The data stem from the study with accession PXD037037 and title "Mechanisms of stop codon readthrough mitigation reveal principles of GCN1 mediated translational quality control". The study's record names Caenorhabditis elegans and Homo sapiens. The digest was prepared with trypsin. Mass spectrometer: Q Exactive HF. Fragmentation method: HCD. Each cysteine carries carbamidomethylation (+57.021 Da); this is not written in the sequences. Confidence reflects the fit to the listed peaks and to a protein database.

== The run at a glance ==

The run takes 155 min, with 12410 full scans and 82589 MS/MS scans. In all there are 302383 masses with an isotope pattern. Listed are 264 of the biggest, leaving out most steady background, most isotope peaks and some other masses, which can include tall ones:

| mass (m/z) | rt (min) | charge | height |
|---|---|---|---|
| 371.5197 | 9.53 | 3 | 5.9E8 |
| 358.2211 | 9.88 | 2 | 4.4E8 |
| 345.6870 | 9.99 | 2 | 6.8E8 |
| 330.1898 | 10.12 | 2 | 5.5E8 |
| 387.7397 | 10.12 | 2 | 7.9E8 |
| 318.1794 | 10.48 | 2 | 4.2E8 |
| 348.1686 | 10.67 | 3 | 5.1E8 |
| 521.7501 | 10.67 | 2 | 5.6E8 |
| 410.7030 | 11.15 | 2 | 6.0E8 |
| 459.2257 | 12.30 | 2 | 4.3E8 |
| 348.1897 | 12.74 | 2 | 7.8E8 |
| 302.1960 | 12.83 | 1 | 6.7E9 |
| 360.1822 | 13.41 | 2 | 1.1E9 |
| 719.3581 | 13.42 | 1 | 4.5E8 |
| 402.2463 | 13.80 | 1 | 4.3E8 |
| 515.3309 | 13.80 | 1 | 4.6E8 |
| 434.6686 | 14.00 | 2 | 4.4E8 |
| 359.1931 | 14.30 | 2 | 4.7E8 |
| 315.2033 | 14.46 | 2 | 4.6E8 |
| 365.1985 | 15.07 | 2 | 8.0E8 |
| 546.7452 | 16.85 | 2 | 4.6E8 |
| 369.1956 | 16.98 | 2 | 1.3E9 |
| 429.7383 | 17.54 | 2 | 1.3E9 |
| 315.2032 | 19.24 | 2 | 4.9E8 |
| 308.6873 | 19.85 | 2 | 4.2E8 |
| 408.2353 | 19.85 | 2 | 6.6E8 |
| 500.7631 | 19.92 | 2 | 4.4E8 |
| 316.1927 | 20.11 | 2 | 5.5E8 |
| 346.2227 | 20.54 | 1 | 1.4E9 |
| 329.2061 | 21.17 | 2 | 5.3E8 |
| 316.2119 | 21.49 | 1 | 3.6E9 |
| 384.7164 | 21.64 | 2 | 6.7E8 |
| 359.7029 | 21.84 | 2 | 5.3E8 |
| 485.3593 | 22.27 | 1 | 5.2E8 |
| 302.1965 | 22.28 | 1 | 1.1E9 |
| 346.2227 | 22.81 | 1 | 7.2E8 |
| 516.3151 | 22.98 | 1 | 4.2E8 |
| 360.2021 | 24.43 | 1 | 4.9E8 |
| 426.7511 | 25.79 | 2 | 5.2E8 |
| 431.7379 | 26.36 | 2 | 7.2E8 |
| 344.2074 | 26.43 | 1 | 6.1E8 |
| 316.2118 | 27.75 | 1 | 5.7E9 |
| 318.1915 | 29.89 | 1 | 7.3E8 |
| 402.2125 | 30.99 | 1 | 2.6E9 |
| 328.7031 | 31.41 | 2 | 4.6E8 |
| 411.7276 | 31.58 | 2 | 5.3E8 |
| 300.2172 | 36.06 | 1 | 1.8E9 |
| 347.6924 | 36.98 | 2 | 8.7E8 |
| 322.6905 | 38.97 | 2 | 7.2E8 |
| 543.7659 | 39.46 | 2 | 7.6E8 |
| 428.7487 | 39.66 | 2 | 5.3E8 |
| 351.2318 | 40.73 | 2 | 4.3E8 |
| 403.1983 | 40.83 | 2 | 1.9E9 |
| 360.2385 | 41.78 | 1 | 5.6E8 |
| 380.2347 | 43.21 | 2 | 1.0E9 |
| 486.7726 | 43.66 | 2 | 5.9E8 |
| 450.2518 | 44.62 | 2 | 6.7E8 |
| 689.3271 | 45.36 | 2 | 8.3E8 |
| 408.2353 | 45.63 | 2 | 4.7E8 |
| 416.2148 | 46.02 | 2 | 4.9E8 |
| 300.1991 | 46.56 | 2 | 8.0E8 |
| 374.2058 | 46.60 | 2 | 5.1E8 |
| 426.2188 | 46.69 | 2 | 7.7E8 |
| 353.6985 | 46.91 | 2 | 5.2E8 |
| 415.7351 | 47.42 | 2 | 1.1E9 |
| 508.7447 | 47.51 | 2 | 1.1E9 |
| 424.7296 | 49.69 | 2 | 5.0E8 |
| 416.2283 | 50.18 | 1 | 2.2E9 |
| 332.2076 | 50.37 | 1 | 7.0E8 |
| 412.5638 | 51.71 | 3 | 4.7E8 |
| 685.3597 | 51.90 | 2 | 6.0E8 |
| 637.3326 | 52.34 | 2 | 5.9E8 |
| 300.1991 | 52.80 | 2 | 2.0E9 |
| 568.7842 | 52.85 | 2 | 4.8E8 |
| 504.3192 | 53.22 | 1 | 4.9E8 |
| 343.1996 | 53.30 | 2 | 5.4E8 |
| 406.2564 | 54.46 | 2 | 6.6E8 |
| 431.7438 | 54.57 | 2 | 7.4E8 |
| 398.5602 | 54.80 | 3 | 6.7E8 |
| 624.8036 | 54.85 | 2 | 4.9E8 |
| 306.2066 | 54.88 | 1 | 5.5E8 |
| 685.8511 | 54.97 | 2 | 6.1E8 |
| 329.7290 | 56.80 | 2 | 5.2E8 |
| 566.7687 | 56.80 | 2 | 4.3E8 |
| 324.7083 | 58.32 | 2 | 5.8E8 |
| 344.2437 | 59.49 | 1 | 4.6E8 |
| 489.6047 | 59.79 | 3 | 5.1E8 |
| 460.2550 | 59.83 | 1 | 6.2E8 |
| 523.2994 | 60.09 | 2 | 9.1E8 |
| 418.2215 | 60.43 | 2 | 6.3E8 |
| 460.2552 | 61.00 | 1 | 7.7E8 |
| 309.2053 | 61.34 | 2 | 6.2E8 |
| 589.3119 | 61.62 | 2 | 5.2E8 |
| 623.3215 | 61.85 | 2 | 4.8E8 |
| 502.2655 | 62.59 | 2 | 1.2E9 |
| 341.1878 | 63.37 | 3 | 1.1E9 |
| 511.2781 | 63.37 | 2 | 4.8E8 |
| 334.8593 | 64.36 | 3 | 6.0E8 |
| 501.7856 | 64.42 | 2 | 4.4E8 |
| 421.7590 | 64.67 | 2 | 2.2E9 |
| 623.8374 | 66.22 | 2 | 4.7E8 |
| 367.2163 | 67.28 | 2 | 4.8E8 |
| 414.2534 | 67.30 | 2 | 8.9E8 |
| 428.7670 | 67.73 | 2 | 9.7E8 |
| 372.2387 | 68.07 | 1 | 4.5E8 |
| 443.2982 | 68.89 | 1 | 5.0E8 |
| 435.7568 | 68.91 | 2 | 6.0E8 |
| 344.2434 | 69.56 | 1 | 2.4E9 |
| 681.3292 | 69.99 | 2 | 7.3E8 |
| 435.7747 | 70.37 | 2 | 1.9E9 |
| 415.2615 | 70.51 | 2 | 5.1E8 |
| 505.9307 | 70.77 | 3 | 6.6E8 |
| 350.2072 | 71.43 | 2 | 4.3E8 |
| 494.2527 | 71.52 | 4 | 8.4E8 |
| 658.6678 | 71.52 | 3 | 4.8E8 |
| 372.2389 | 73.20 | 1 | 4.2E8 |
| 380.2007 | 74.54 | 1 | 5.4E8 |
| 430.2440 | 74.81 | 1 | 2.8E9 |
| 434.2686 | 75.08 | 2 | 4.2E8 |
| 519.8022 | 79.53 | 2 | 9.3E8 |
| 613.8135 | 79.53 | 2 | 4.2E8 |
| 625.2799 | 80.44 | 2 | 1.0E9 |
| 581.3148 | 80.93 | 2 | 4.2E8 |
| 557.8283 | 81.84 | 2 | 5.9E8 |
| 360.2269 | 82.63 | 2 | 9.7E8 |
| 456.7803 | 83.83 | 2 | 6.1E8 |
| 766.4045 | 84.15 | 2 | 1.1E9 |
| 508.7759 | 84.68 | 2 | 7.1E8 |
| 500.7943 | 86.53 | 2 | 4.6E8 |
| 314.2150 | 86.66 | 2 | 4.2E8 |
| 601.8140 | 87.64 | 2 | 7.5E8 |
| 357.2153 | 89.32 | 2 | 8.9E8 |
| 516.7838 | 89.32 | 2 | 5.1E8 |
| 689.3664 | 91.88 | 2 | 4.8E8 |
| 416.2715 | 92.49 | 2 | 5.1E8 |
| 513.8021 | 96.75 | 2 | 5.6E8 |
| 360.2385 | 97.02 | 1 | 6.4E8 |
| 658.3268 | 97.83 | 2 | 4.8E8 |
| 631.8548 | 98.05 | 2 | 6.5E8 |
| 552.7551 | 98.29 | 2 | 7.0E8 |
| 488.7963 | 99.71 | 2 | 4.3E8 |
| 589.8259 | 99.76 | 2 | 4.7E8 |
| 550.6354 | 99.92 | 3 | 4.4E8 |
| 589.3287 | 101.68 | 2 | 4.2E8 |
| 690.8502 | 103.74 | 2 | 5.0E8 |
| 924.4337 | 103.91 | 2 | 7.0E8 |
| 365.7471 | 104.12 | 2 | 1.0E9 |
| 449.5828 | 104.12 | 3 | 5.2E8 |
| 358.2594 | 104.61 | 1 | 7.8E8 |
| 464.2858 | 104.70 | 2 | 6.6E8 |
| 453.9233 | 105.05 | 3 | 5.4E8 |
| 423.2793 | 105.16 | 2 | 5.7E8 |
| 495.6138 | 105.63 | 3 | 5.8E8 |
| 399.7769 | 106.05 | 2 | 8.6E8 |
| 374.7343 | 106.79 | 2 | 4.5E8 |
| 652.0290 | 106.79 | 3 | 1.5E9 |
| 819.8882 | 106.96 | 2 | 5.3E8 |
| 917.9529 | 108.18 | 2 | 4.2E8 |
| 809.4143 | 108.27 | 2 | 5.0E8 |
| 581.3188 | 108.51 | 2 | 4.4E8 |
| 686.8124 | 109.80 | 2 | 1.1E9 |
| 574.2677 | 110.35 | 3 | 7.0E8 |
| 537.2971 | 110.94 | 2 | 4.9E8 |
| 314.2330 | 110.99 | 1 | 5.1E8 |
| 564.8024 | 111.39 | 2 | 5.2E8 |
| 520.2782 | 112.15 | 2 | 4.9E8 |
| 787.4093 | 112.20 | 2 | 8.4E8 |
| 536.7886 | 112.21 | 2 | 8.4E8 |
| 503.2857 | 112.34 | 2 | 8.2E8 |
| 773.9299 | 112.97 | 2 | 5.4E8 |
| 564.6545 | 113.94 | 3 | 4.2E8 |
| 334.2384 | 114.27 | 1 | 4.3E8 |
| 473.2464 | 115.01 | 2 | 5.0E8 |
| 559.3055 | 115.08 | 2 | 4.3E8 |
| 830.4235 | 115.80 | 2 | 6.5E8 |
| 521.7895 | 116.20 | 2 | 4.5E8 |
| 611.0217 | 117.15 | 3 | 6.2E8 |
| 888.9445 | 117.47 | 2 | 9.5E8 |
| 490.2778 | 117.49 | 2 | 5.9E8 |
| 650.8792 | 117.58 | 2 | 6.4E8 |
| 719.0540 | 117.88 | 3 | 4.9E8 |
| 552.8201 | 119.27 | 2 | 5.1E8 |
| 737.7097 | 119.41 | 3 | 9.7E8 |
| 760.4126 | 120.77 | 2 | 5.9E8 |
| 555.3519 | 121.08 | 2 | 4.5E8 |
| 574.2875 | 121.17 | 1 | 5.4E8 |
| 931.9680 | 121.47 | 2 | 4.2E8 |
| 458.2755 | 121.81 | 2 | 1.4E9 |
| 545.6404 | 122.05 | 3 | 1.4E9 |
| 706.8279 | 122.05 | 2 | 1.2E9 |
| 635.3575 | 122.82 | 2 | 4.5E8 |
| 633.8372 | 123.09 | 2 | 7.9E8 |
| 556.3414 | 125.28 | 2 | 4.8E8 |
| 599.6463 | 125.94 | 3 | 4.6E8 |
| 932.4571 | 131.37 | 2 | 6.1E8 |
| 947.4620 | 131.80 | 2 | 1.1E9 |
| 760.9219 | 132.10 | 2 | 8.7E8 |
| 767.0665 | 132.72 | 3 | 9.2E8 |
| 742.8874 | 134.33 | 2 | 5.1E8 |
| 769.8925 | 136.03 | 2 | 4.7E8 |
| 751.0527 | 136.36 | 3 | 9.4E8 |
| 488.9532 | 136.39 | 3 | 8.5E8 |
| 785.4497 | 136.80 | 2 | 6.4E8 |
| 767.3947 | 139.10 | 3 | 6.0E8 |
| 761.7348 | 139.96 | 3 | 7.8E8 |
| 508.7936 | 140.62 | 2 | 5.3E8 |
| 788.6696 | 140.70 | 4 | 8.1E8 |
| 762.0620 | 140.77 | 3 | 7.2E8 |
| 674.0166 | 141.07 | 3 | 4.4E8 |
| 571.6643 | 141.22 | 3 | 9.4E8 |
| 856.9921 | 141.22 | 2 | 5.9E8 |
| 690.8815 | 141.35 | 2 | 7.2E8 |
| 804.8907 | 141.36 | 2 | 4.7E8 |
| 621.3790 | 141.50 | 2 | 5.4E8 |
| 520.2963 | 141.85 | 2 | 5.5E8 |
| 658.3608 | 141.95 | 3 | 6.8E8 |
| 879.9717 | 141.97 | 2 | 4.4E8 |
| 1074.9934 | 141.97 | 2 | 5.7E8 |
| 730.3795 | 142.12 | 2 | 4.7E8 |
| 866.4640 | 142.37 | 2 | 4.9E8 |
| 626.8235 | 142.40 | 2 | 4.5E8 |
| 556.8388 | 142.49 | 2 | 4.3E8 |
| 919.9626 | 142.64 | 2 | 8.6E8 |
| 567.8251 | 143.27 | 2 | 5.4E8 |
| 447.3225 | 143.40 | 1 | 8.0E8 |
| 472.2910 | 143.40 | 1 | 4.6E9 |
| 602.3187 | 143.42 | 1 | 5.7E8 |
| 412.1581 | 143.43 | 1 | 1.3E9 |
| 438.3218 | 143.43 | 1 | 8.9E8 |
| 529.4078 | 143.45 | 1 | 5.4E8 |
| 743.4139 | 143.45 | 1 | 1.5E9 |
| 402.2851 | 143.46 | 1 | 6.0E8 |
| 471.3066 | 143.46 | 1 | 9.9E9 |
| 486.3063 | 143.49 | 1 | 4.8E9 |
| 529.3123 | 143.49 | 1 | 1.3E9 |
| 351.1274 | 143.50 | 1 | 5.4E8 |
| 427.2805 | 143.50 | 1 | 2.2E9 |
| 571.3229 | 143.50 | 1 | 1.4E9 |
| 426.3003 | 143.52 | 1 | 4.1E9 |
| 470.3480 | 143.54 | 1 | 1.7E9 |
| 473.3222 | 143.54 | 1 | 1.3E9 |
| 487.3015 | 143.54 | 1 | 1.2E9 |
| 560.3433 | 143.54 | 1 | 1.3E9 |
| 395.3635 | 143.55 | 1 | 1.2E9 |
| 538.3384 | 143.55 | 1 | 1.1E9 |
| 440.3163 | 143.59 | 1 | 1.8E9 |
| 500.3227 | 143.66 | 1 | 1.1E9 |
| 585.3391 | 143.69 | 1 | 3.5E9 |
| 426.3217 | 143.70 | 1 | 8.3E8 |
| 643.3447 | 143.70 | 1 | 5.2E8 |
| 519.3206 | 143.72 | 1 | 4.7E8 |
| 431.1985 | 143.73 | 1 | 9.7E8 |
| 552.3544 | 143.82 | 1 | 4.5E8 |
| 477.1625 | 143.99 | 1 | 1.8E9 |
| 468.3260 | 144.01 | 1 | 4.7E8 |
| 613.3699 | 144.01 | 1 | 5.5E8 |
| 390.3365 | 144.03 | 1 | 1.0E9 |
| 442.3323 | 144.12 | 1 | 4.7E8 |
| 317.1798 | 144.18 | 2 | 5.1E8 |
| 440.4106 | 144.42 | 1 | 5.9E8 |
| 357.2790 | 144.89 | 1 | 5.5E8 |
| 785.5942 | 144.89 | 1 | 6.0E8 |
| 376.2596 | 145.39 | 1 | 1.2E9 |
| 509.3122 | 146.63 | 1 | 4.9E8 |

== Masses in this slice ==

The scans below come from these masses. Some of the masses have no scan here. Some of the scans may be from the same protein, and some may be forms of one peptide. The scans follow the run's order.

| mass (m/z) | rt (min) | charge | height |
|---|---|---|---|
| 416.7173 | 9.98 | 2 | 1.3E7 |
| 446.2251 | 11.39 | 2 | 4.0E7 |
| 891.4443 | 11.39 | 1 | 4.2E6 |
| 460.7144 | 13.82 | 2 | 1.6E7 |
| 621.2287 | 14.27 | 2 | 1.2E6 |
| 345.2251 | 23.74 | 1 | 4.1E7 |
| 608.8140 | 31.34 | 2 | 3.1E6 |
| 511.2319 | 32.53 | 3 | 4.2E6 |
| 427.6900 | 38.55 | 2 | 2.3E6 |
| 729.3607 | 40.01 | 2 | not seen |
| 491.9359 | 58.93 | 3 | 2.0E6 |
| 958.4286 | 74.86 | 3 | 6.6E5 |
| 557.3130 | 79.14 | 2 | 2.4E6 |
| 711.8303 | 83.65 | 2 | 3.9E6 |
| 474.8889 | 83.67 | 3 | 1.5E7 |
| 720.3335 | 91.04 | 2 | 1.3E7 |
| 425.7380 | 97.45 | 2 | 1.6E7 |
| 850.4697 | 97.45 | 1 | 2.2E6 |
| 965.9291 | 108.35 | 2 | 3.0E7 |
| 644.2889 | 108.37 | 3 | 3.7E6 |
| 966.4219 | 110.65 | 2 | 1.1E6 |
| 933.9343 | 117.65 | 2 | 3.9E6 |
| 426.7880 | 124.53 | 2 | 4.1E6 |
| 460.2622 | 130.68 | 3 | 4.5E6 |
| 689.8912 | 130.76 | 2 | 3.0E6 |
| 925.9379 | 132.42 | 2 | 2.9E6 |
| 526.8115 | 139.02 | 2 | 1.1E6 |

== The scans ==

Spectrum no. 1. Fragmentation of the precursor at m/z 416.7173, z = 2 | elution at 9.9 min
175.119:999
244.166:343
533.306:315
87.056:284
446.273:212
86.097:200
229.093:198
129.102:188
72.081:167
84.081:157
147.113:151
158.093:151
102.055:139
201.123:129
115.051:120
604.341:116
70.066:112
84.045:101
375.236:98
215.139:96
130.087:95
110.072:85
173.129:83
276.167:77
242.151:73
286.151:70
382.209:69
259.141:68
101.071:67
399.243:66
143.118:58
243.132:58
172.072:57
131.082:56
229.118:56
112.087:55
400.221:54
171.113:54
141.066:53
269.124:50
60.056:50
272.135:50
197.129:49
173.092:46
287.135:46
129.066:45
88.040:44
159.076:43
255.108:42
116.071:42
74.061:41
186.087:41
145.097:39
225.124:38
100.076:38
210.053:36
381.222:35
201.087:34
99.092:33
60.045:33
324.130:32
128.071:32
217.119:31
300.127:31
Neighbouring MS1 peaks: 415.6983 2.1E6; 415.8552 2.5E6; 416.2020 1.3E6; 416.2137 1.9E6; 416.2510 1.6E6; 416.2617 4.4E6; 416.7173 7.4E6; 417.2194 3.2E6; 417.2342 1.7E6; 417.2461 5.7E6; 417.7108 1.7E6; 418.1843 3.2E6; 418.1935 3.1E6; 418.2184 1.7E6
Ions assigned: 175.12 y1, 276.17 y2, 375.24 y3, 446.27 y4, 533.31 y5, 604.34 y6, 115.05 b2, 229.09 b3, 300.13 b4, 158.09 y1-NH3, 259.14 y2-NH3, 87.06 a2, 272.14 a4, 131.08 int. AS-CO, 141.07 int. AS-H2O, 143.12 int. AV-CO, 159.08 int. AS, 171.11 int. AV, 172.07 int. GN, 173.13 int. VT-CO, 186.09 int. NA, 201.12 int. VT, 60.05 immonium S, 72.08 immonium V, 74.06 immonium T, 112.09 immonium R-NH3
Interpretation: GGNASAVTR
Confidence: 0.99

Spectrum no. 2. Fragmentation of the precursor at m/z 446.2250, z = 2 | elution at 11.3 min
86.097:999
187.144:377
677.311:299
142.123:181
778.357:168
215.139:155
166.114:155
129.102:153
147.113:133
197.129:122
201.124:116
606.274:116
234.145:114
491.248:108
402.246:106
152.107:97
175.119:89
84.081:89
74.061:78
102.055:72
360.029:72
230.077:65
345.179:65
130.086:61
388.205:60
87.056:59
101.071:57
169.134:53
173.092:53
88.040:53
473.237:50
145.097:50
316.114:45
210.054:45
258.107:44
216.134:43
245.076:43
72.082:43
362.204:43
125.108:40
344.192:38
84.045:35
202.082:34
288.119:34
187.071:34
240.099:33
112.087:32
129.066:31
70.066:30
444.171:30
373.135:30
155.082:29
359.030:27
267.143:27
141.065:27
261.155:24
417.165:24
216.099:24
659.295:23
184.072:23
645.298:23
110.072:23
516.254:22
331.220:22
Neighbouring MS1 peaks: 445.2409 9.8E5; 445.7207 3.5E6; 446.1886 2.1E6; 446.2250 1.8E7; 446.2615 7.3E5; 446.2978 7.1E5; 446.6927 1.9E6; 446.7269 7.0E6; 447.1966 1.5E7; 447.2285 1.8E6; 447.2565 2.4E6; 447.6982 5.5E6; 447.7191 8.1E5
Ions assigned: 147.11 y1, 234.15 y2, 362.20 y3, 491.25 y4, 606.27 y5, 677.31 y6, 778.36 y7, 215.14 b2, 129.10 y1-H2O, 130.09 y1-NH3, 216.13 y2-H2O, 344.19 y3-H2O, 345.18 y3-NH3, 473.24 y4-H2O, 659.30 y6-H2O, 197.13 b2-H2O, 187.14 a2, 145.10 int. TA-CO, 155.08 int. TA-H2O, 173.09 int. TA, 187.07 int. AD, 216.10 int. QS, 240.10 int. EQ-H2O, 245.08 int. DE, 258.11 int. EQ, 288.12 int. TAD, 316.11 int. ADE, 373.14 int. DEQ, 417.17 int. TADE, 444.17 int. ADEQ, 74.06 immonium T, 84.05 immonium E-H2O, 84.08 immonium K-NH3, 86.10 immonium L/I, 88.04 immonium D, 101.07 immonium Q, 102.06 immonium E
Interpretation: LTADEQSK
Confidence: 0.99

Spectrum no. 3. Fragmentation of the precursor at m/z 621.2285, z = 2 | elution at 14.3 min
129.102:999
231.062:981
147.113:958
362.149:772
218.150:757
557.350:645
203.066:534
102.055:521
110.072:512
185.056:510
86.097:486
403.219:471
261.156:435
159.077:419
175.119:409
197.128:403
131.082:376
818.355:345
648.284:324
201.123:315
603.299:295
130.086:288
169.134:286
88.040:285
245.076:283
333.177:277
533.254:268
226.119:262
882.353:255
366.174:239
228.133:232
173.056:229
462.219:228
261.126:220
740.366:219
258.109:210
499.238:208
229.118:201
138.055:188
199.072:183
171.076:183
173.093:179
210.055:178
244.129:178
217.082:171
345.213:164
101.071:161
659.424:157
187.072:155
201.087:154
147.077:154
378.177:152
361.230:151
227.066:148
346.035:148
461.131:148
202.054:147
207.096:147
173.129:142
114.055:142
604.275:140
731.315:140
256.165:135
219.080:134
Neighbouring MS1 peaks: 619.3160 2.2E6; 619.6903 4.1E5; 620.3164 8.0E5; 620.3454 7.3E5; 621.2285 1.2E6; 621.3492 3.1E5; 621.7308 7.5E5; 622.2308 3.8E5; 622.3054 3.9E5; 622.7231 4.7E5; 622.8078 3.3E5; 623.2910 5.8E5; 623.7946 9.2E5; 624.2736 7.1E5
Ions assigned: 147.11 y1, 218.15 y2, 333.18 y3, 462.22 y4, 533.25 y5, 648.28 y6, 882.35 y8, 231.06 b2, 129.10 y1-H2O, 130.09 y1-NH3, 201.12 y2-NH3, 818.36 y8-CH4SO, 88.04 a1, 203.07 a2, 102.06 immonium E
Interpretation: DDESM(+15.99)DAEDAK
Confidence: 0.99

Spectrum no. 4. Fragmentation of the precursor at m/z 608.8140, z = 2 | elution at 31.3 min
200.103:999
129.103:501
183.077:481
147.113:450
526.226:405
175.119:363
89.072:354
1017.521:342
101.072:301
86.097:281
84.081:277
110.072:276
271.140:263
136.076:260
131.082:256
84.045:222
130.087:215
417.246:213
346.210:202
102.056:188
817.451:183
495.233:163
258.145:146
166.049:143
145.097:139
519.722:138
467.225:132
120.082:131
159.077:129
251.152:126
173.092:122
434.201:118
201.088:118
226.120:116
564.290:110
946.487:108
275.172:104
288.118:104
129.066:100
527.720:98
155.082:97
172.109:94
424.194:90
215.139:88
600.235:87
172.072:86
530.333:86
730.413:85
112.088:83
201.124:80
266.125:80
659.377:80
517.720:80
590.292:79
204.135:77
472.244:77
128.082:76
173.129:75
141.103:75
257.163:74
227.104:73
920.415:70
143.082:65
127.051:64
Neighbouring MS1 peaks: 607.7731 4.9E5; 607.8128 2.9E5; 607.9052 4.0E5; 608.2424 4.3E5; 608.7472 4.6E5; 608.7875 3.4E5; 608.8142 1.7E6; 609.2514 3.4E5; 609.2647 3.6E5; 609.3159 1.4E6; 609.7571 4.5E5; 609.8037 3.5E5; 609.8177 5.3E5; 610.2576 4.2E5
Ions assigned: 147.11 y1, 275.17 y2, 346.21 y3, 417.25 y4, 530.33 y5, 659.38 y6, 730.41 y7, 817.45 y8, 946.49 y9, 1017.52 y10, 200.10 b2, 271.14 b3, 129.10 y1-H2O, 130.09 y1-NH3, 257.16 y2-H2O, 258.15 y2-NH3, 564.29 y11-H2O 2+, 183.08 b2-NH3, 172.11 a2, 288.12 int. AES, 84.05 immonium E-H2O, 84.08 immonium K-NH3, 86.10 immonium L/I, 101.07 immonium Q, 102.06 immonium E
Interpretation: AQAESAELAAQK
Confidence: 0.99

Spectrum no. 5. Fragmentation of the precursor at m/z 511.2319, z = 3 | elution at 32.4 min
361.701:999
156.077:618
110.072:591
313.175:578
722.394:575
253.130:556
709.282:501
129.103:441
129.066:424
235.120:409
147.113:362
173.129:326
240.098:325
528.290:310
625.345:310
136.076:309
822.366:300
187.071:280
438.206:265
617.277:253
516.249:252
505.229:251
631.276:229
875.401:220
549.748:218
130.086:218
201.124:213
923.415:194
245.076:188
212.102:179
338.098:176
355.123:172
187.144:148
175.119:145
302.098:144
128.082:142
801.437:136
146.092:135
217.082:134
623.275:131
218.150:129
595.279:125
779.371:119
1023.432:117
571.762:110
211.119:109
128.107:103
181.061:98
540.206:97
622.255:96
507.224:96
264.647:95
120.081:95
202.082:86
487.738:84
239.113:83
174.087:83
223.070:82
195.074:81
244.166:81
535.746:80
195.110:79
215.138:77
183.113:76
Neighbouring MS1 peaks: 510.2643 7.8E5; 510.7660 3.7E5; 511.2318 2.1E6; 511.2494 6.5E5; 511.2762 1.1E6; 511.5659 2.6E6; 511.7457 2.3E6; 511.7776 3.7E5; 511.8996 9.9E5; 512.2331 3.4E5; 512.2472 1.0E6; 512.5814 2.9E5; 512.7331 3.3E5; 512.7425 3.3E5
Ions assigned: 156.08 y1, 253.13 y2, 875.40 y7, 438.21 y7 2+, 487.74 y8 2+, 516.25 y9 2+, 235.12 y2-H2O, 571.76 y10-H2O 2+, 239.11 b2-H2O, 240.10 b2-NH3, 355.12 b3-NH3, 540.21 b5-H2O, 549.75 b10-H2O 2+, 631.28 b11-H2O 2+, 505.23 parent-H2O 3+, 302.10 int. DEG, 110.07 immonium H, 136.08 immonium Y
Interpretation: QQDEGVSDRTYPH
Confidence: 0.90

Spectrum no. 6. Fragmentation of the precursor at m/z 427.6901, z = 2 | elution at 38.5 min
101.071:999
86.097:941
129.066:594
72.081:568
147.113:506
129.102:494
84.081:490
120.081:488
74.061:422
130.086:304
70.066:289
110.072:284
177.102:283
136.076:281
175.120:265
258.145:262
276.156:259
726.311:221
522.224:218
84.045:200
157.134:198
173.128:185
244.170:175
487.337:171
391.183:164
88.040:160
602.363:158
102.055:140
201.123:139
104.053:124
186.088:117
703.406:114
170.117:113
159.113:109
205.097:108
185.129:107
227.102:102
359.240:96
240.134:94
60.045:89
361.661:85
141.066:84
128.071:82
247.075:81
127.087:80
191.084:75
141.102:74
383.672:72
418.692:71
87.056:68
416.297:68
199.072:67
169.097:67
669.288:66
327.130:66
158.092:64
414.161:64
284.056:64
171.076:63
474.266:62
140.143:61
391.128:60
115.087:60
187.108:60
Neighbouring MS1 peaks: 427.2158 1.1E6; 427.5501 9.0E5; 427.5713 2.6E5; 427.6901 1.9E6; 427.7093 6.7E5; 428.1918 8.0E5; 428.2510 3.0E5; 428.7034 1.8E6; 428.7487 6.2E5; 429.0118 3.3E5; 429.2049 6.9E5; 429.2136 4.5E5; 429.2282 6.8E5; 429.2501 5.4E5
Ions assigned: 147.11 y1, 276.16 y2, 391.18 y3, 522.22 y4, 669.29 y5, 726.31 y6, 129.07 b2, 186.09 b3, 129.10 y1-H2O, 130.09 y1-NH3, 258.15 y2-H2O, 101.07 a2, 158.09 a3, 84.05 immonium E-H2O, 84.08 immonium K-NH3, 88.04 immonium D, 102.06 immonium E, 104.05 immonium M, 120.08 immonium F
Interpretation: GAGFMDEK
Confidence: 0.99

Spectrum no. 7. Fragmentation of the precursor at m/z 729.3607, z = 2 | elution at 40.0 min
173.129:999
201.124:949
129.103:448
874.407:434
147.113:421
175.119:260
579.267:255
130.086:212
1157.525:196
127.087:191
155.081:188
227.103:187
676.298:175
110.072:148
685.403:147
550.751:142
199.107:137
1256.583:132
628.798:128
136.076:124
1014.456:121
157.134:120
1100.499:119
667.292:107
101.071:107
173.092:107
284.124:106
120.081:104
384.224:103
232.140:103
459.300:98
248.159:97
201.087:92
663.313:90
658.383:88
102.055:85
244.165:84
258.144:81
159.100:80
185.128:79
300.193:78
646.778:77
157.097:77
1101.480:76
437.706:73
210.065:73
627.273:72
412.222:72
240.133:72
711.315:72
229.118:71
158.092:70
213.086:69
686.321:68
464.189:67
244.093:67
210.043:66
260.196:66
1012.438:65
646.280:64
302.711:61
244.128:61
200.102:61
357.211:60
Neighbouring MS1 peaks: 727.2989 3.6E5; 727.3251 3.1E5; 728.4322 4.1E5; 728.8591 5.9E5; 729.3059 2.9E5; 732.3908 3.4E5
Ions assigned: 147.11 y1, 248.16 y2, 663.31 y5, 874.41 y7, 437.71 y7 2+, 1100.50 y9, 550.75 y9 2+, 1157.53 y10, 579.27 y10 2+, 1256.58 y11, 628.80 y11 2+, 201.12 b2, 300.19 b3, 357.21 b4, 129.10 y1-H2O, 130.09 y1-NH3, 646.28 y5-NH3, 173.13 a2, 127.09 int. GP-CO, 155.08 int. GP, 157.10 int. VG, 199.11 int. PE-CO, 227.10 int. PE, 284.12 int. GPE, 464.19 int. PNHD, 102.06 immonium E, 110.07 immonium H, 136.08 immonium Y
Interpretation: TVVGPEPNHDYTK at M+1
Confidence: 0.99

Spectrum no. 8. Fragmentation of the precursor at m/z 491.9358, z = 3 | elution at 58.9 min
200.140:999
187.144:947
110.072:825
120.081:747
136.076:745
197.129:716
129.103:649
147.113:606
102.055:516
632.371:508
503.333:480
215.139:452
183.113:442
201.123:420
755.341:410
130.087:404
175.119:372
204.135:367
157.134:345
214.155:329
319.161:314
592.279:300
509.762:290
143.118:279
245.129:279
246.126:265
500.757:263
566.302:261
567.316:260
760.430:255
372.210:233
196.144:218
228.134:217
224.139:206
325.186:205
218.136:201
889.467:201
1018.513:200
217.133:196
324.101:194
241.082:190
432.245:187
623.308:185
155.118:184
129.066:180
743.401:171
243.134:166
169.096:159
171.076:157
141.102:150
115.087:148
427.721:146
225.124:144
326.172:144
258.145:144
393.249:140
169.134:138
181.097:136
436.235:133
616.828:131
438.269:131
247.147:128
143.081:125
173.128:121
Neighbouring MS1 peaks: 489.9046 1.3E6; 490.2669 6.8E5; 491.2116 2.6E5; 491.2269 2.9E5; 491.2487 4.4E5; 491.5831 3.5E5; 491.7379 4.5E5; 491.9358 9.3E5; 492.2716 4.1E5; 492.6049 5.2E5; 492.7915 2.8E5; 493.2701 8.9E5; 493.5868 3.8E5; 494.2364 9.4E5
Ions assigned: 147.11 y1, 503.33 y4, 632.37 y5, 760.43 y6, 889.47 y7, 1018.51 y8, 509.76 y8 2+, 566.30 y9 2+, 616.83 y10 2+, 129.10 y1-H2O, 130.09 y1-NH3, 200.14 y3-NH3 2+, 743.40 y6-NH3, 372.21 y6-NH3 2+, 436.24 y7-H2O 2+, 500.76 y8-H2O 2+, 224.14 b2-H2O, 225.12 b2-NH3, 325.19 b3-H2O, 326.17 b3-NH3, 438.27 b4-H2O, 567.32 b5-H2O, 214.16 a2, 102.06 immonium E
Interpretation: QLTLEEQESLRK
Confidence: 0.99

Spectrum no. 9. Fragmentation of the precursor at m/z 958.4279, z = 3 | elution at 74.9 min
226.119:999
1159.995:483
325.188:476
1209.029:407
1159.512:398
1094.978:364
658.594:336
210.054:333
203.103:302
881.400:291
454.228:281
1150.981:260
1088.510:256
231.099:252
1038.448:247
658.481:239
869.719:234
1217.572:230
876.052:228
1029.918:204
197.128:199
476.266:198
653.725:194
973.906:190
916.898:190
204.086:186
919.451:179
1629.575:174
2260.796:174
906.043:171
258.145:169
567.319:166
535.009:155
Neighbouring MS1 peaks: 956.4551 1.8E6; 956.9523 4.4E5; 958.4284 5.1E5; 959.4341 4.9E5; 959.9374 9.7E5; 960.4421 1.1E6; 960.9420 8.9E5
Ions assigned: 476.27 y4, 1088.51 y9, 1217.57 y10, 916.90 y16 2+, 973.91 y17 2+, 1038.45 y18 2+, 1094.98 y19 2+, 1159.51 y20 2+, 1209.03 y21 2+, 881.40 y23 3+, 231.10 b2, 258.15 y2-H2O, 1029.92 y18-NH3 2+, 1150.98 y20-NH3 2+, 203.10 a2, 226.12 int. PQ, 325.19 int. PQV, 454.23 int. EPQV, 567.32 int. PQVEL
Interpretation: TEPQVELENGGQEEDEPDRDESIEK at M+1
Confidence: 0.90

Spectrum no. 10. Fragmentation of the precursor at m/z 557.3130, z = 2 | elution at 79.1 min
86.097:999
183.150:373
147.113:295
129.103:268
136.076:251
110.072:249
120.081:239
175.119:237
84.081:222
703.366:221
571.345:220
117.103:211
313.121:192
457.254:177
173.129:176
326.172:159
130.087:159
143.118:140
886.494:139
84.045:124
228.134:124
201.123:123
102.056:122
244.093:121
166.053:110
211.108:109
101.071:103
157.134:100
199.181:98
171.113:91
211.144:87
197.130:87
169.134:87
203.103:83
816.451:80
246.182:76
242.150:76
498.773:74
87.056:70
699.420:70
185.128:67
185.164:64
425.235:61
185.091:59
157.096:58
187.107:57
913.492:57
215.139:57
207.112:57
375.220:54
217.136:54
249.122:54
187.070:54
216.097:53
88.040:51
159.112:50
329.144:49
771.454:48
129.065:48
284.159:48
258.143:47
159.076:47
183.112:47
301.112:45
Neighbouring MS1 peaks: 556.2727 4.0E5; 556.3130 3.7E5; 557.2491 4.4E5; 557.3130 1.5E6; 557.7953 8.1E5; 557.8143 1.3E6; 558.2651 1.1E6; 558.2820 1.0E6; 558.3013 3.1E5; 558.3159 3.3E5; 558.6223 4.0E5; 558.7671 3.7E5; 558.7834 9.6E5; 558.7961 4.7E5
Ions assigned: 147.11 y1, 246.18 y2, 375.22 y3, 571.35 y5, 771.45 y7, 886.49 y8, 228.13 b2, 129.10 y1-H2O, 130.09 y1-NH3, 498.77 y9-H2O 2+, 211.11 b2-NH3, 326.17 int. PVE, 84.05 immonium E-H2O, 84.08 immonium K-NH3, 86.10 immonium L/I, 88.04 immonium D, 101.07 immonium Q, 102.06 immonium E
Interpretation: VQDSLPVEVK
Confidence: 0.99

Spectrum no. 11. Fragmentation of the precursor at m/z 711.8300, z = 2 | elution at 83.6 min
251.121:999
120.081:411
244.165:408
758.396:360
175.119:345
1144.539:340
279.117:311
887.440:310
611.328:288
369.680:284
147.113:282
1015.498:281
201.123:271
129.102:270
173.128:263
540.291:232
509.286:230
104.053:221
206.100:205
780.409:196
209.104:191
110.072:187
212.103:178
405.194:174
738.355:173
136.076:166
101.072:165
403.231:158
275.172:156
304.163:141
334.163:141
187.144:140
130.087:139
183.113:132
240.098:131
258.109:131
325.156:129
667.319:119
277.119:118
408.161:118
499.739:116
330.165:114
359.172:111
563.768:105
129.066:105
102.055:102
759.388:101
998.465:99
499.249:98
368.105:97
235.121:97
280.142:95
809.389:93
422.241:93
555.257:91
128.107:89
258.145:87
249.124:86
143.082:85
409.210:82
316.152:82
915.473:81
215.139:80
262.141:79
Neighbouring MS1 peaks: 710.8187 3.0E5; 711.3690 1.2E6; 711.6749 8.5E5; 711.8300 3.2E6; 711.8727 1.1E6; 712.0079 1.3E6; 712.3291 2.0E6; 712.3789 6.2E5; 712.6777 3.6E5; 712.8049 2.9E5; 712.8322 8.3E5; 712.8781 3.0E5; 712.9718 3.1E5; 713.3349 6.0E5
Ions assigned: 175.12 y1, 304.16 y2, 403.23 y3, 540.29 y4, 611.33 y5, 758.40 y6, 887.44 y7, 1015.50 y8, 1144.54 y9, 279.12 b2, 408.16 b3, 998.47 y8-NH3, 499.25 y8-H2O 2+, 499.74 y8-NH3 2+, 563.77 y9-H2O 2+, 251.12 a2, 209.10 int. AH, 240.10 int. EQ-H2O, 249.12 int. FE-CO, 258.11 int. EQ, 277.12 int. FE, 101.07 immonium Q, 102.06 immonium E, 104.05 immonium M, 110.07 immonium H, 120.08 immonium F
Interpretation: MFEQEFAHVER
Confidence: 0.99

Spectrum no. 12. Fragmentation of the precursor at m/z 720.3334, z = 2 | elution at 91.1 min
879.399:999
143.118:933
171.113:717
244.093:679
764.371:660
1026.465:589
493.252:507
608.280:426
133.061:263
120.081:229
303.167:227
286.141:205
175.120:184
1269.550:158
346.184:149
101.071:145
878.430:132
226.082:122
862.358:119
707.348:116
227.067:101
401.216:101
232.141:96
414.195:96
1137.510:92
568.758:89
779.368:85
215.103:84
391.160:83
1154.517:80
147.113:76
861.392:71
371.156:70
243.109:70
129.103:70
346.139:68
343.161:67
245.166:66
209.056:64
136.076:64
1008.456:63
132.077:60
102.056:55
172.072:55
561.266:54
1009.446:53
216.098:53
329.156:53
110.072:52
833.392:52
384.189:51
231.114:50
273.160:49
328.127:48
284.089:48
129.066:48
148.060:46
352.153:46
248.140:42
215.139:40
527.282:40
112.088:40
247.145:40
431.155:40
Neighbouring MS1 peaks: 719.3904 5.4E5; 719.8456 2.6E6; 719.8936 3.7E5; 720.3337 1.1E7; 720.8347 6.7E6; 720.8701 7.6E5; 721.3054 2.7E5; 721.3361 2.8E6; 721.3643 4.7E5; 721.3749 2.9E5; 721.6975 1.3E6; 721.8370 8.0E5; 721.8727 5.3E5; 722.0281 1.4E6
Ions assigned: 175.12 y1, 232.14 y2, 346.18 y3, 493.25 y4, 608.28 y5, 707.35 y6, 764.37 y7, 879.40 y8, 1026.47 y9, 1154.52 y10, 1269.55 y11, 171.11 b2, 286.14 b3, 414.20 b4, 561.27 b5, 329.16 y3-NH3, 861.39 y8-H2O, 1008.46 y9-H2O, 1009.45 y9-NH3, 568.76 y10-H2O 2+, 143.12 a2, 172.07 int. NG, 215.10 int. VD, 216.10 int. DQ-CO, 244.09 int. DQ, 343.16 int. VDQ, 391.16 int. DQF, 101.07 immonium Q, 112.09 immonium R-NH3, 120.08 immonium F
Interpretation: AVDQFN(+0.98)GVDFNGR
Confidence: 0.99

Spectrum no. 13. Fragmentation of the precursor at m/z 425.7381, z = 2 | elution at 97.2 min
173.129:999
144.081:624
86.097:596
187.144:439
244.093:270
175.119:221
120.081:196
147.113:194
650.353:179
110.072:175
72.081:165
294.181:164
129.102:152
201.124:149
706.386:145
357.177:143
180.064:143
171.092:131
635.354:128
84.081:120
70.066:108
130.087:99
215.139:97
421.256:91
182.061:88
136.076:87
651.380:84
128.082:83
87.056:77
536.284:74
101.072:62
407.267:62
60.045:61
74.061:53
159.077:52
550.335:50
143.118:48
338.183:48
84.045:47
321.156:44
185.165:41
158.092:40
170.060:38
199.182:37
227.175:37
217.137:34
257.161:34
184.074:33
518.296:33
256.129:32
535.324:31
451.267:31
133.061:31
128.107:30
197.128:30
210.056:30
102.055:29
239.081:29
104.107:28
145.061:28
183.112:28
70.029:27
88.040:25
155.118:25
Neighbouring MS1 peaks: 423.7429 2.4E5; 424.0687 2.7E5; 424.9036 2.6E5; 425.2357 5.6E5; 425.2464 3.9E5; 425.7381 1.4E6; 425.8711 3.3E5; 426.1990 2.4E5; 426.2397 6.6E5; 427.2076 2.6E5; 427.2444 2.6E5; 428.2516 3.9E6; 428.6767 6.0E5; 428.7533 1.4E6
Ions assigned: 147.11 y1, 294.18 y2, 407.27 y3, 535.32 y4, 650.35 y5, 201.12 b2, 129.10 y1-H2O, 130.09 y1-NH3, 518.30 y4-NH3, 183.11 b2-H2O, 60.05 a1, 173.13 a2, 357.18 int. LDQ, 84.05 immonium Q-NH3, 84.08 immonium K-NH3, 86.10 immonium L/I, 88.04 immonium D, 101.07 immonium Q, 120.08 immonium F
Interpretation: SLDQLFK
Confidence: 0.99

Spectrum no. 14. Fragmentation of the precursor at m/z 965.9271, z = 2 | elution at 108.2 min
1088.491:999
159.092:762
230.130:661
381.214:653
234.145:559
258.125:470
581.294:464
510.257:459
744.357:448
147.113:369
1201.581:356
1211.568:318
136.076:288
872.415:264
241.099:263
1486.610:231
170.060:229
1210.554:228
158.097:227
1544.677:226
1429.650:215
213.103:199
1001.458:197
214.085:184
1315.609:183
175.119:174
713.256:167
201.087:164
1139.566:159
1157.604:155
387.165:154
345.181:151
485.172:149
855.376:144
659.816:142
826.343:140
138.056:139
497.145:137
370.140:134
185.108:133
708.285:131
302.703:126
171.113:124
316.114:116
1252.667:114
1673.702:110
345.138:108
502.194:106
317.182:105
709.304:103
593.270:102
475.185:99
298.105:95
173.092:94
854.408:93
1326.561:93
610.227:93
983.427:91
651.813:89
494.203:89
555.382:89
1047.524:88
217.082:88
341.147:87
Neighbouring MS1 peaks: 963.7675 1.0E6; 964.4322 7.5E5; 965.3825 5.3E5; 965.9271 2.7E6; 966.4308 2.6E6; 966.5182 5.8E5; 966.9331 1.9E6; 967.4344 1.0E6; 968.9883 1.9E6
Ions assigned: 147.11 y1, 234.15 y2, 381.21 y3, 510.26 y4, 581.29 y5, 744.36 y6, 872.42 y7, 1001.46 y8, 1088.49 y9, 1201.58 y10, 1315.61 y11, 1429.65 y12, 1544.68 y13, 258.13 b2, 387.17 b3, 502.19 b4, 854.41 y7-H2O, 713.26 b6-NH3, 826.34 b7-NH3, 230.13 a2, 173.09 int. AE-CO, 201.09 int. AE, 217.08 int. SE, 298.11 int. AED-H2O, 316.11 int. AED, 345.14 int. SEQ, 136.08 immonium Y, 159.09 immonium W
Interpretation: WAEDNNLSEQYAEFSK
Confidence: 0.99

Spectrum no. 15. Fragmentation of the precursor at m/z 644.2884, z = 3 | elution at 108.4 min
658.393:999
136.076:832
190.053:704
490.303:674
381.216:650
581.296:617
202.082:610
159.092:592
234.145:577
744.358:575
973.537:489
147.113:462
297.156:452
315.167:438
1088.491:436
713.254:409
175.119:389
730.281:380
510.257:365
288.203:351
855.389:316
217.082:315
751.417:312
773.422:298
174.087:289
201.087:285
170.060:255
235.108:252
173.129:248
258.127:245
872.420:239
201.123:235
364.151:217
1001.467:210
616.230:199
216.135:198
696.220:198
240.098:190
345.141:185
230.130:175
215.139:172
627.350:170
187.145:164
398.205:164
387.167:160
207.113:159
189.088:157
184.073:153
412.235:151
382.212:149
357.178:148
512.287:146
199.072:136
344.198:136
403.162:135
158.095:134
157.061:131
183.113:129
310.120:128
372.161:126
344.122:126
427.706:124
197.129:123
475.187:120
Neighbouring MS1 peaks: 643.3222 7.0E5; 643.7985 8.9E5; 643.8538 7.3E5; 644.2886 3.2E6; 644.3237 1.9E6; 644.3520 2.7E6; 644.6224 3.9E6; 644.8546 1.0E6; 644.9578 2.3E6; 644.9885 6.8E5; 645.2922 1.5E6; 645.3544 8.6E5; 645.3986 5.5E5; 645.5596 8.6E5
Same neutral mass as scan 14, in a different charge state and at about the same time. Shared peaks include scan 14's y2, y3, y4, y5, y6, y7, y8 and y9.
Ions assigned: 147.11 y1, 234.15 y2, 381.22 y3, 510.26 y4, 581.30 y5, 744.36 y6, 872.42 y7, 1001.47 y8, 1088.49 y9, 258.13 b2, 387.17 b3, 730.28 b6, 216.14 y2-H2O, 855.39 y7-NH3, 427.71 y7-H2O 2+, 713.25 b6-NH3, 230.13 a2, 173.13 int. LS-CO, 183.11 int. LS-H2O, 189.09 int. SE-CO, 199.07 int. SE-H2O, 201.09 int. AE, 201.12 int. LS, 207.11 int. YA-CO, 217.08 int. SE, 235.11 int. YA, 297.16 int. NLS-H2O, 315.17 int. NLS, 344.12 int. DNN, 345.14 int. SEQ, 364.15 int. YAE, 136.08 immonium Y, 159.09 immonium W
Interpretation: WAEDNNLSEQYAEFSK
Confidence: 0.99

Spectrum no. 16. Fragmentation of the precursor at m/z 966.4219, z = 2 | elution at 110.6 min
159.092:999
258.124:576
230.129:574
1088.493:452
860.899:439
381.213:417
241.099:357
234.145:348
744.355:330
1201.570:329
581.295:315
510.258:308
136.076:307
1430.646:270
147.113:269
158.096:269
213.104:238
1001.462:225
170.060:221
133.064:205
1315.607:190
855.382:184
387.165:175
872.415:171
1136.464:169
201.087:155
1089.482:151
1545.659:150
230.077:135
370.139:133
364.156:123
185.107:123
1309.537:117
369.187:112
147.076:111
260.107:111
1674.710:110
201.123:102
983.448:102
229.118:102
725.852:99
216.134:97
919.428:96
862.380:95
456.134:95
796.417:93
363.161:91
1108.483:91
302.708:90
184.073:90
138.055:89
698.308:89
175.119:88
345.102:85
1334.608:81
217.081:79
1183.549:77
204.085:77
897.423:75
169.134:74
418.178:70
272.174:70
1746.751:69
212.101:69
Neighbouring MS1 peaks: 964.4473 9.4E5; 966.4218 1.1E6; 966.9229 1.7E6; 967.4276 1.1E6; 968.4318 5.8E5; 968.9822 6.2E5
Compared with scan 15, the neutral mass is about 0.99 Da heavier. Shared peaks include scan 15's y2, y3, y4, y5, y6, y7, y8 and y9.
Ions assigned: 147.11 y1, 234.15 y2, 381.21 y3, 510.26 y4, 581.30 y5, 744.36 y6, 872.42 y7, 1001.46 y8, 1088.49 y9, 1201.57 y10, 1315.61 y11, 1430.65 y12, 1545.66 y13, 1674.71 y14, 258.12 b2, 387.17 b3, 216.13 y2-H2O, 855.38 y7-NH3, 983.45 y8-H2O, 1183.55 y10-H2O, 230.13 a2, 201.09 int. AE, 201.12 int. LS, 217.08 int. SE, 230.08 int. N(+0.98)N, 345.10 int. DN(+0.98)N, 136.08 immonium Y, 159.09 immonium W
Interpretation: WAEDN(+0.98)NLSEQYAEFSK
Confidence: 0.90
Could also be: WAEDNN(+0.98)LSEQYAEFSK [0.05]
The site of the modification is ambiguous.

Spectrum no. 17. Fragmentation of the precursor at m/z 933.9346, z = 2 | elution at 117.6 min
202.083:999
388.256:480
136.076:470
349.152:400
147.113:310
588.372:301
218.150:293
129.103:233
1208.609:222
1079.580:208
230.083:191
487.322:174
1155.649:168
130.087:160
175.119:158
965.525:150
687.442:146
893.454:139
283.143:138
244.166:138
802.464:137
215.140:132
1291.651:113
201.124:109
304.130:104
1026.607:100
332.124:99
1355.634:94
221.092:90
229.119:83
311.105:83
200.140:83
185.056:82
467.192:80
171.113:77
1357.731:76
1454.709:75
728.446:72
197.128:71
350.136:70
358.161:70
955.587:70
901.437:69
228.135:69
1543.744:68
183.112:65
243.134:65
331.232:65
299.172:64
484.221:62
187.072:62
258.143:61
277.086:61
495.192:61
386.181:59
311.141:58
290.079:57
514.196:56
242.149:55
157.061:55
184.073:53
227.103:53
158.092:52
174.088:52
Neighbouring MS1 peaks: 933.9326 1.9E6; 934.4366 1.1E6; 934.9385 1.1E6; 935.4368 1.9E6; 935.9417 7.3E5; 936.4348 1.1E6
Ions assigned: 147.11 y1, 218.15 y2, 331.23 y3, 388.26 y4, 487.32 y5, 588.37 y6, 687.44 y7, 802.46 y8, 965.53 y9, 1079.58 y10, 1208.61 y11, 1355.63 y12, 202.08 b2, 349.15 b3, 129.10 y1-H2O, 130.09 y1-NH3, 200.14 y2-H2O, 201.12 y2-NH3, 1291.65 y12-CH4SO, 1454.71 y13-CH4SO, 184.07 b2-H2O, 185.06 b2-NH3, 332.12 b3-NH3, 495.19 b4-NH3, 174.09 a2, 171.11 int. GL, 242.15 int. GLA, 258.14 int. TVG, 277.09 int. M(+15.99)E, 283.14 int. FY-CO, 311.11 int. YM(+15.99), 311.14 int. FY, 136.08 immonium Y
Interpretation: SNFYM(+15.99)ENYDVTVGLAK
Confidence: 0.99

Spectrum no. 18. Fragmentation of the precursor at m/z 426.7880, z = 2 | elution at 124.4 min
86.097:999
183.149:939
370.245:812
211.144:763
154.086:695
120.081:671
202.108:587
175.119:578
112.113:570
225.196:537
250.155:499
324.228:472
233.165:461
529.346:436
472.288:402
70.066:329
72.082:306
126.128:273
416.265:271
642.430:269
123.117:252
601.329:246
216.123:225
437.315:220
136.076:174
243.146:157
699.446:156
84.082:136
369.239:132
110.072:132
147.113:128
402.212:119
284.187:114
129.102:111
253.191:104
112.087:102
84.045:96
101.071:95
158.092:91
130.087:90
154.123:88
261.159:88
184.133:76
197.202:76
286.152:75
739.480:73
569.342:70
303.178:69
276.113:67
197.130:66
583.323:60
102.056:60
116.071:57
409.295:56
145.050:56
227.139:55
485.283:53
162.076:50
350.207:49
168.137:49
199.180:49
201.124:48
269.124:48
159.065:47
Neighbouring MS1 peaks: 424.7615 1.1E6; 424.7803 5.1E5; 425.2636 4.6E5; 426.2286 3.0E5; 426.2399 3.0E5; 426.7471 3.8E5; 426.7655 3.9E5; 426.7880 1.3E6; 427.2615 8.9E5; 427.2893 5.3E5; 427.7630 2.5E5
Ions assigned: 175.12 y1, 303.18 y2, 416.27 y3, 529.35 y4, 642.43 y5, 739.48 y6, 370.25 y6 2+, 211.14 b2, 324.23 b3, 437.32 b4, 158.09 y1-NH3, 286.15 y2-NH3, 183.15 a2, 70.07 immonium P, 84.05 immonium Q-NH3, 86.10 immonium L/I, 101.07 immonium Q, 112.09 immonium R-NH3
Interpretation: LPILLQR
Confidence: 0.50
Could also be: IPLLLQR [0.50]
Mass alone cannot separate the I and L versions.

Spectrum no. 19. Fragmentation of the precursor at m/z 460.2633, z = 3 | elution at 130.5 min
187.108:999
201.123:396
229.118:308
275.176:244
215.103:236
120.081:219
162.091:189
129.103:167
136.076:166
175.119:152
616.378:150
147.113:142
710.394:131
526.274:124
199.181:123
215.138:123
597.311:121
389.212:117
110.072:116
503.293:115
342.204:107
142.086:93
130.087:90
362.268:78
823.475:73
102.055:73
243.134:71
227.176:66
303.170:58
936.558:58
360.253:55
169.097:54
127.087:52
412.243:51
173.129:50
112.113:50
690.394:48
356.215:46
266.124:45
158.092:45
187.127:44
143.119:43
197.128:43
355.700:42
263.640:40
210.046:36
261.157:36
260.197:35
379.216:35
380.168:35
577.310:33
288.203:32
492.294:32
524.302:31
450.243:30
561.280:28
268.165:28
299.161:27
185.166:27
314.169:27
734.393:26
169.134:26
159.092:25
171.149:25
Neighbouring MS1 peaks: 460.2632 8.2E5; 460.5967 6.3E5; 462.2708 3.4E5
Ions assigned: 147.11 y1, 261.16 y2, 389.21 y4, 526.27 y5, 263.64 y5 2+, 597.31 y6, 299.16 y6 2+, 710.39 y7, 355.70 y7 2+, 823.48 y8, 412.24 y8 2+, 936.56 y9, 215.10 b2, 314.17 b3, 524.30 b10 2+, 129.10 y1-H2O, 130.09 y1-NH3, 187.11 a2, 266.12 int. AHG, 342.20 int. VEL, 356.22 int. ELL, 380.17 int. HGAN, 102.06 immonium E, 110.07 immonium H
Interpretation: DVVELLLAHGANK
Confidence: 0.99

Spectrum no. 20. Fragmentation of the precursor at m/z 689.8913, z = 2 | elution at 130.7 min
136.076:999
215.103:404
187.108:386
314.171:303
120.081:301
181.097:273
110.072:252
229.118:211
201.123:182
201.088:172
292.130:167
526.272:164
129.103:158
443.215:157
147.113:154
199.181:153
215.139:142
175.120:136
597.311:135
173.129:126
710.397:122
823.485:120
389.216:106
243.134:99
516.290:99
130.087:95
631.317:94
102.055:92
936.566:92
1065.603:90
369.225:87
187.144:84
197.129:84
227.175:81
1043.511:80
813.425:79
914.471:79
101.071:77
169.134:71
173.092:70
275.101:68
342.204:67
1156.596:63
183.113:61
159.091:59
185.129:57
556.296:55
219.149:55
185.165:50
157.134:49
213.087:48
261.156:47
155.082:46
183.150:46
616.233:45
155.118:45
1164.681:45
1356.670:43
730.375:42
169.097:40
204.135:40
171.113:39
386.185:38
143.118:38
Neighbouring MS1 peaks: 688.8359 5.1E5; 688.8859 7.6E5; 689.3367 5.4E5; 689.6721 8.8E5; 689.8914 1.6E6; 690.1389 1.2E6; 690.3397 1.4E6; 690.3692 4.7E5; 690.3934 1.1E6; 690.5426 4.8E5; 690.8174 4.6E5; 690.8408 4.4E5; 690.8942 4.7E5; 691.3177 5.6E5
Same neutral mass as scan 19, at another charge and at about the same time. Recurring here: scan 19's y1, y2, y4, y5, y6, y7, y8 and y9.
Ions assigned: 147.11 y1, 261.16 y2, 389.22 y4, 526.27 y5, 597.31 y6, 710.40 y7, 823.49 y8, 936.57 y9, 1065.60 y10, 1164.68 y11, 215.10 b2, 314.17 b3, 443.22 b4, 556.30 b5, 129.10 y1-H2O, 130.09 y1-NH3, 187.11 a2, 342.20 int. VEL, 102.06 immonium E, 110.07 immonium H
Interpretation: DVVELLLAHGANK
Confidence: 0.99

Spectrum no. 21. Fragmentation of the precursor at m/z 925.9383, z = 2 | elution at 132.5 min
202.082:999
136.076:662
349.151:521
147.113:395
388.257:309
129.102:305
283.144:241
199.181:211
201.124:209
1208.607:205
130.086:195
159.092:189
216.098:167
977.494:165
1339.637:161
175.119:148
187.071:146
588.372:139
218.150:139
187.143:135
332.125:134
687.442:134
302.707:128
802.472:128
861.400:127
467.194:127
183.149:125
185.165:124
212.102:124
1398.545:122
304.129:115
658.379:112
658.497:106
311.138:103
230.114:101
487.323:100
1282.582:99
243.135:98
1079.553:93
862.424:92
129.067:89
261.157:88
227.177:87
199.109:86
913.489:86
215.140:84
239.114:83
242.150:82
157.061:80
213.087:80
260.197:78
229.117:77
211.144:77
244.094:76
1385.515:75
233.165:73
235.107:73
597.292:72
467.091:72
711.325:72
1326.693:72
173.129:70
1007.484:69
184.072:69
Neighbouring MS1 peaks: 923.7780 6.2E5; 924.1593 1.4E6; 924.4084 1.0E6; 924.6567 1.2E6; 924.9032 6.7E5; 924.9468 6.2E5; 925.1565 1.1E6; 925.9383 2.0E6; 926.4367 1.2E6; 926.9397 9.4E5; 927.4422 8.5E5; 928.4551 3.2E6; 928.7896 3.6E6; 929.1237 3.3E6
Against scan 17, this peptide measures about 15.99 Da lighter. Recurring here: scan 17's y1, y2, y4, y5, y6, y7, y8 and y11. Shifted by that mass: that scan's y12 to 1339.64.
Ions assigned: 147.11 y1, 218.15 y2, 388.26 y4, 487.32 y5, 588.37 y6, 687.44 y7, 802.47 y8, 1208.61 y11, 1339.64 y12, 202.08 b2, 349.15 b3, 129.10 y1-H2O, 130.09 y1-NH3, 201.12 y2-NH3, 184.07 b2-H2O, 332.13 b3-NH3, 216.10 int. EN-CO, 242.15 int. GLA, 244.09 int. EN, 283.14 int. FY-CO, 311.14 int. FY, 136.08 immonium Y
Interpretation: SNFYMENYDVTVGLAK
Confidence: 0.99

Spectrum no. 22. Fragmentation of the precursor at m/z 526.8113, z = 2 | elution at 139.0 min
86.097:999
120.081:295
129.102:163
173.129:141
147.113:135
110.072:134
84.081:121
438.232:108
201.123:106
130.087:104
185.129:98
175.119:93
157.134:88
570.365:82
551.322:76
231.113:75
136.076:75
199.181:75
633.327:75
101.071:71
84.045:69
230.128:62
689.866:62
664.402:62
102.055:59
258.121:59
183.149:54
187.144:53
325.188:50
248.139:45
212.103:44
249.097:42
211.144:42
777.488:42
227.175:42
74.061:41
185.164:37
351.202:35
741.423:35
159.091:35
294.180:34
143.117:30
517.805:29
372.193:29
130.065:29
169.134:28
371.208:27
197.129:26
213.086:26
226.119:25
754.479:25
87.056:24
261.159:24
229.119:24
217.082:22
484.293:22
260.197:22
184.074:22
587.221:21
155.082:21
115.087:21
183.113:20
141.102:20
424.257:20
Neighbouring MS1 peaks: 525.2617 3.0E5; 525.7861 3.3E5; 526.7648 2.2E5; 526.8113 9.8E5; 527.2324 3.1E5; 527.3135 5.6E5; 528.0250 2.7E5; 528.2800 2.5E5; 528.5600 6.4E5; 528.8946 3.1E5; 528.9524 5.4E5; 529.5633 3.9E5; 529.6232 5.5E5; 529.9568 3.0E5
Ions assigned: 147.11 y1, 294.18 y2, 351.20 y3, 438.23 y4, 551.32 y5, 664.40 y6, 777.49 y7, 129.10 y1-H2O, 130.09 y1-NH3, 258.12 b2-H2O, 371.21 b3-H2O, 372.19 b3-NH3, 484.29 b4-H2O, 741.42 b7-H2O, 101.07 a1, 248.14 a2, 517.81 parent-H2O 2+, 173.13 int. IS-CO, 183.11 int. IS-H2O, 199.18 int. IL-CO, 201.12 int. IS, 227.18 int. IL, 261.16 int. FI, 84.05 immonium Q-NH3, 84.08 immonium K-NH3, 86.10 immonium L/I, 120.08 immonium F
Interpretation: QFILISGFK
Confidence: 0.99

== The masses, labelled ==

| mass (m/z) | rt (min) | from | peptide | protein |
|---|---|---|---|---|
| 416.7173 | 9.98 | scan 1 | GGNASAVTR | idh-1 |
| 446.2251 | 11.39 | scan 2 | LTADEQSK | ile-2 |
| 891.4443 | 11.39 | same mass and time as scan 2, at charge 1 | LTADEQSK | ile-2 |
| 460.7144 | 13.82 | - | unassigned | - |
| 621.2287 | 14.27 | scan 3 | DDESM(+15.99)DAEDAK | acin-1 |
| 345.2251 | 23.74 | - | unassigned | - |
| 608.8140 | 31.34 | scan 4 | AQAESAELAAQK | mask-1 |
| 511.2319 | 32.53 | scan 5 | QQDEGVSDRTYPH | rpl-27 |
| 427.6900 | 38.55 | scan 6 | GAGFMDEK | acin-1 |
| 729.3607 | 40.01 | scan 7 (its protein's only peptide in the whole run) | TVVGPEPNHDYTK at M+1 | VWFA domain-containing protein (Q21816) (rests on one peptide) |
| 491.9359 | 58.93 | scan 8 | QLTLEEQESLRK | mrpl-50 |
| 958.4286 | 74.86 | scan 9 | TEPQVELENGGQEEDEPDRDESIEK at M+1 | acin-1 |
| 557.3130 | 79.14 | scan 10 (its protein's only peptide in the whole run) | VQDSLPVEVK | VWFA domain-containing protein (Q21816) (rests on one peptide) |
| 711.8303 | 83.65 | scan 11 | MFEQEFAHVER | ile-2 |
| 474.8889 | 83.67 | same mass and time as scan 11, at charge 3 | MFEQEFAHVER | ile-2 |
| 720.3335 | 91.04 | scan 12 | AVDQFN(+0.98)GVDFNGR | rbm-3.2 |
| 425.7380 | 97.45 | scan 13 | SLDQLFK | acin-1 |
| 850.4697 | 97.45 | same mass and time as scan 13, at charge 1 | SLDQLFK | acin-1 |
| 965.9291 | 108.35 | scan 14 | WAEDNNLSEQYAEFSK | srlf-31 |
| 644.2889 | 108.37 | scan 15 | WAEDNNLSEQYAEFSK | srlf-31 |
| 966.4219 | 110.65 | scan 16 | WAEDN(+0.98)NLSEQYAEFSK (site uncertain) | srlf-31 |
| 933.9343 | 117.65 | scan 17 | SNFYM(+15.99)ENYDVTVGLAK | faah-4 |
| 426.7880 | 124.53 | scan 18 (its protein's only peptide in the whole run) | LPILLQR (I or L uncertain) | SPTBN5 (rests on one peptide) |
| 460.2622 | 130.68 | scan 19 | DVVELLLAHGANK | mask-1 |
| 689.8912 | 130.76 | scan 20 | DVVELLLAHGANK | mask-1 |
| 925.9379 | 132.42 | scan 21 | SNFYMENYDVTVGLAK | faah-4 |
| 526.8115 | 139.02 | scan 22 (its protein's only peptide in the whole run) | QFILISGFK | Peptidase_M15_4 domain-containing protein (Q9N484) (rests on one peptide) |

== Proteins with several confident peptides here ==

- Scans 2 and 11: 2 peptides of L-type lectin-like domain-containing protein (ile-2, Q22170). These scans cover residues 80-87 and 267-277 of its 347 residues.
- Scans 3, 6, 9 and 13: 4 peptides of SAP domain-containing protein (acin-1, P91156). These scans cover residues 193-217, 240-250, 476-483 and 516-522 of its 580 residues.
- Scans 4, 19 and 20: 2 peptides of Ankyrin repeat and KH domain-containing protein mask-1 (mask-1, Q21920). These scans cover residues 1316-1328 and 1599-1610 of its 2620 residues.
- Scans 7 and 10: 2 peptides of VWFA domain-containing protein (CELE_R07E4.5, Q21816). These scans cover residues 536-545 and 649-661 of its 817 residues.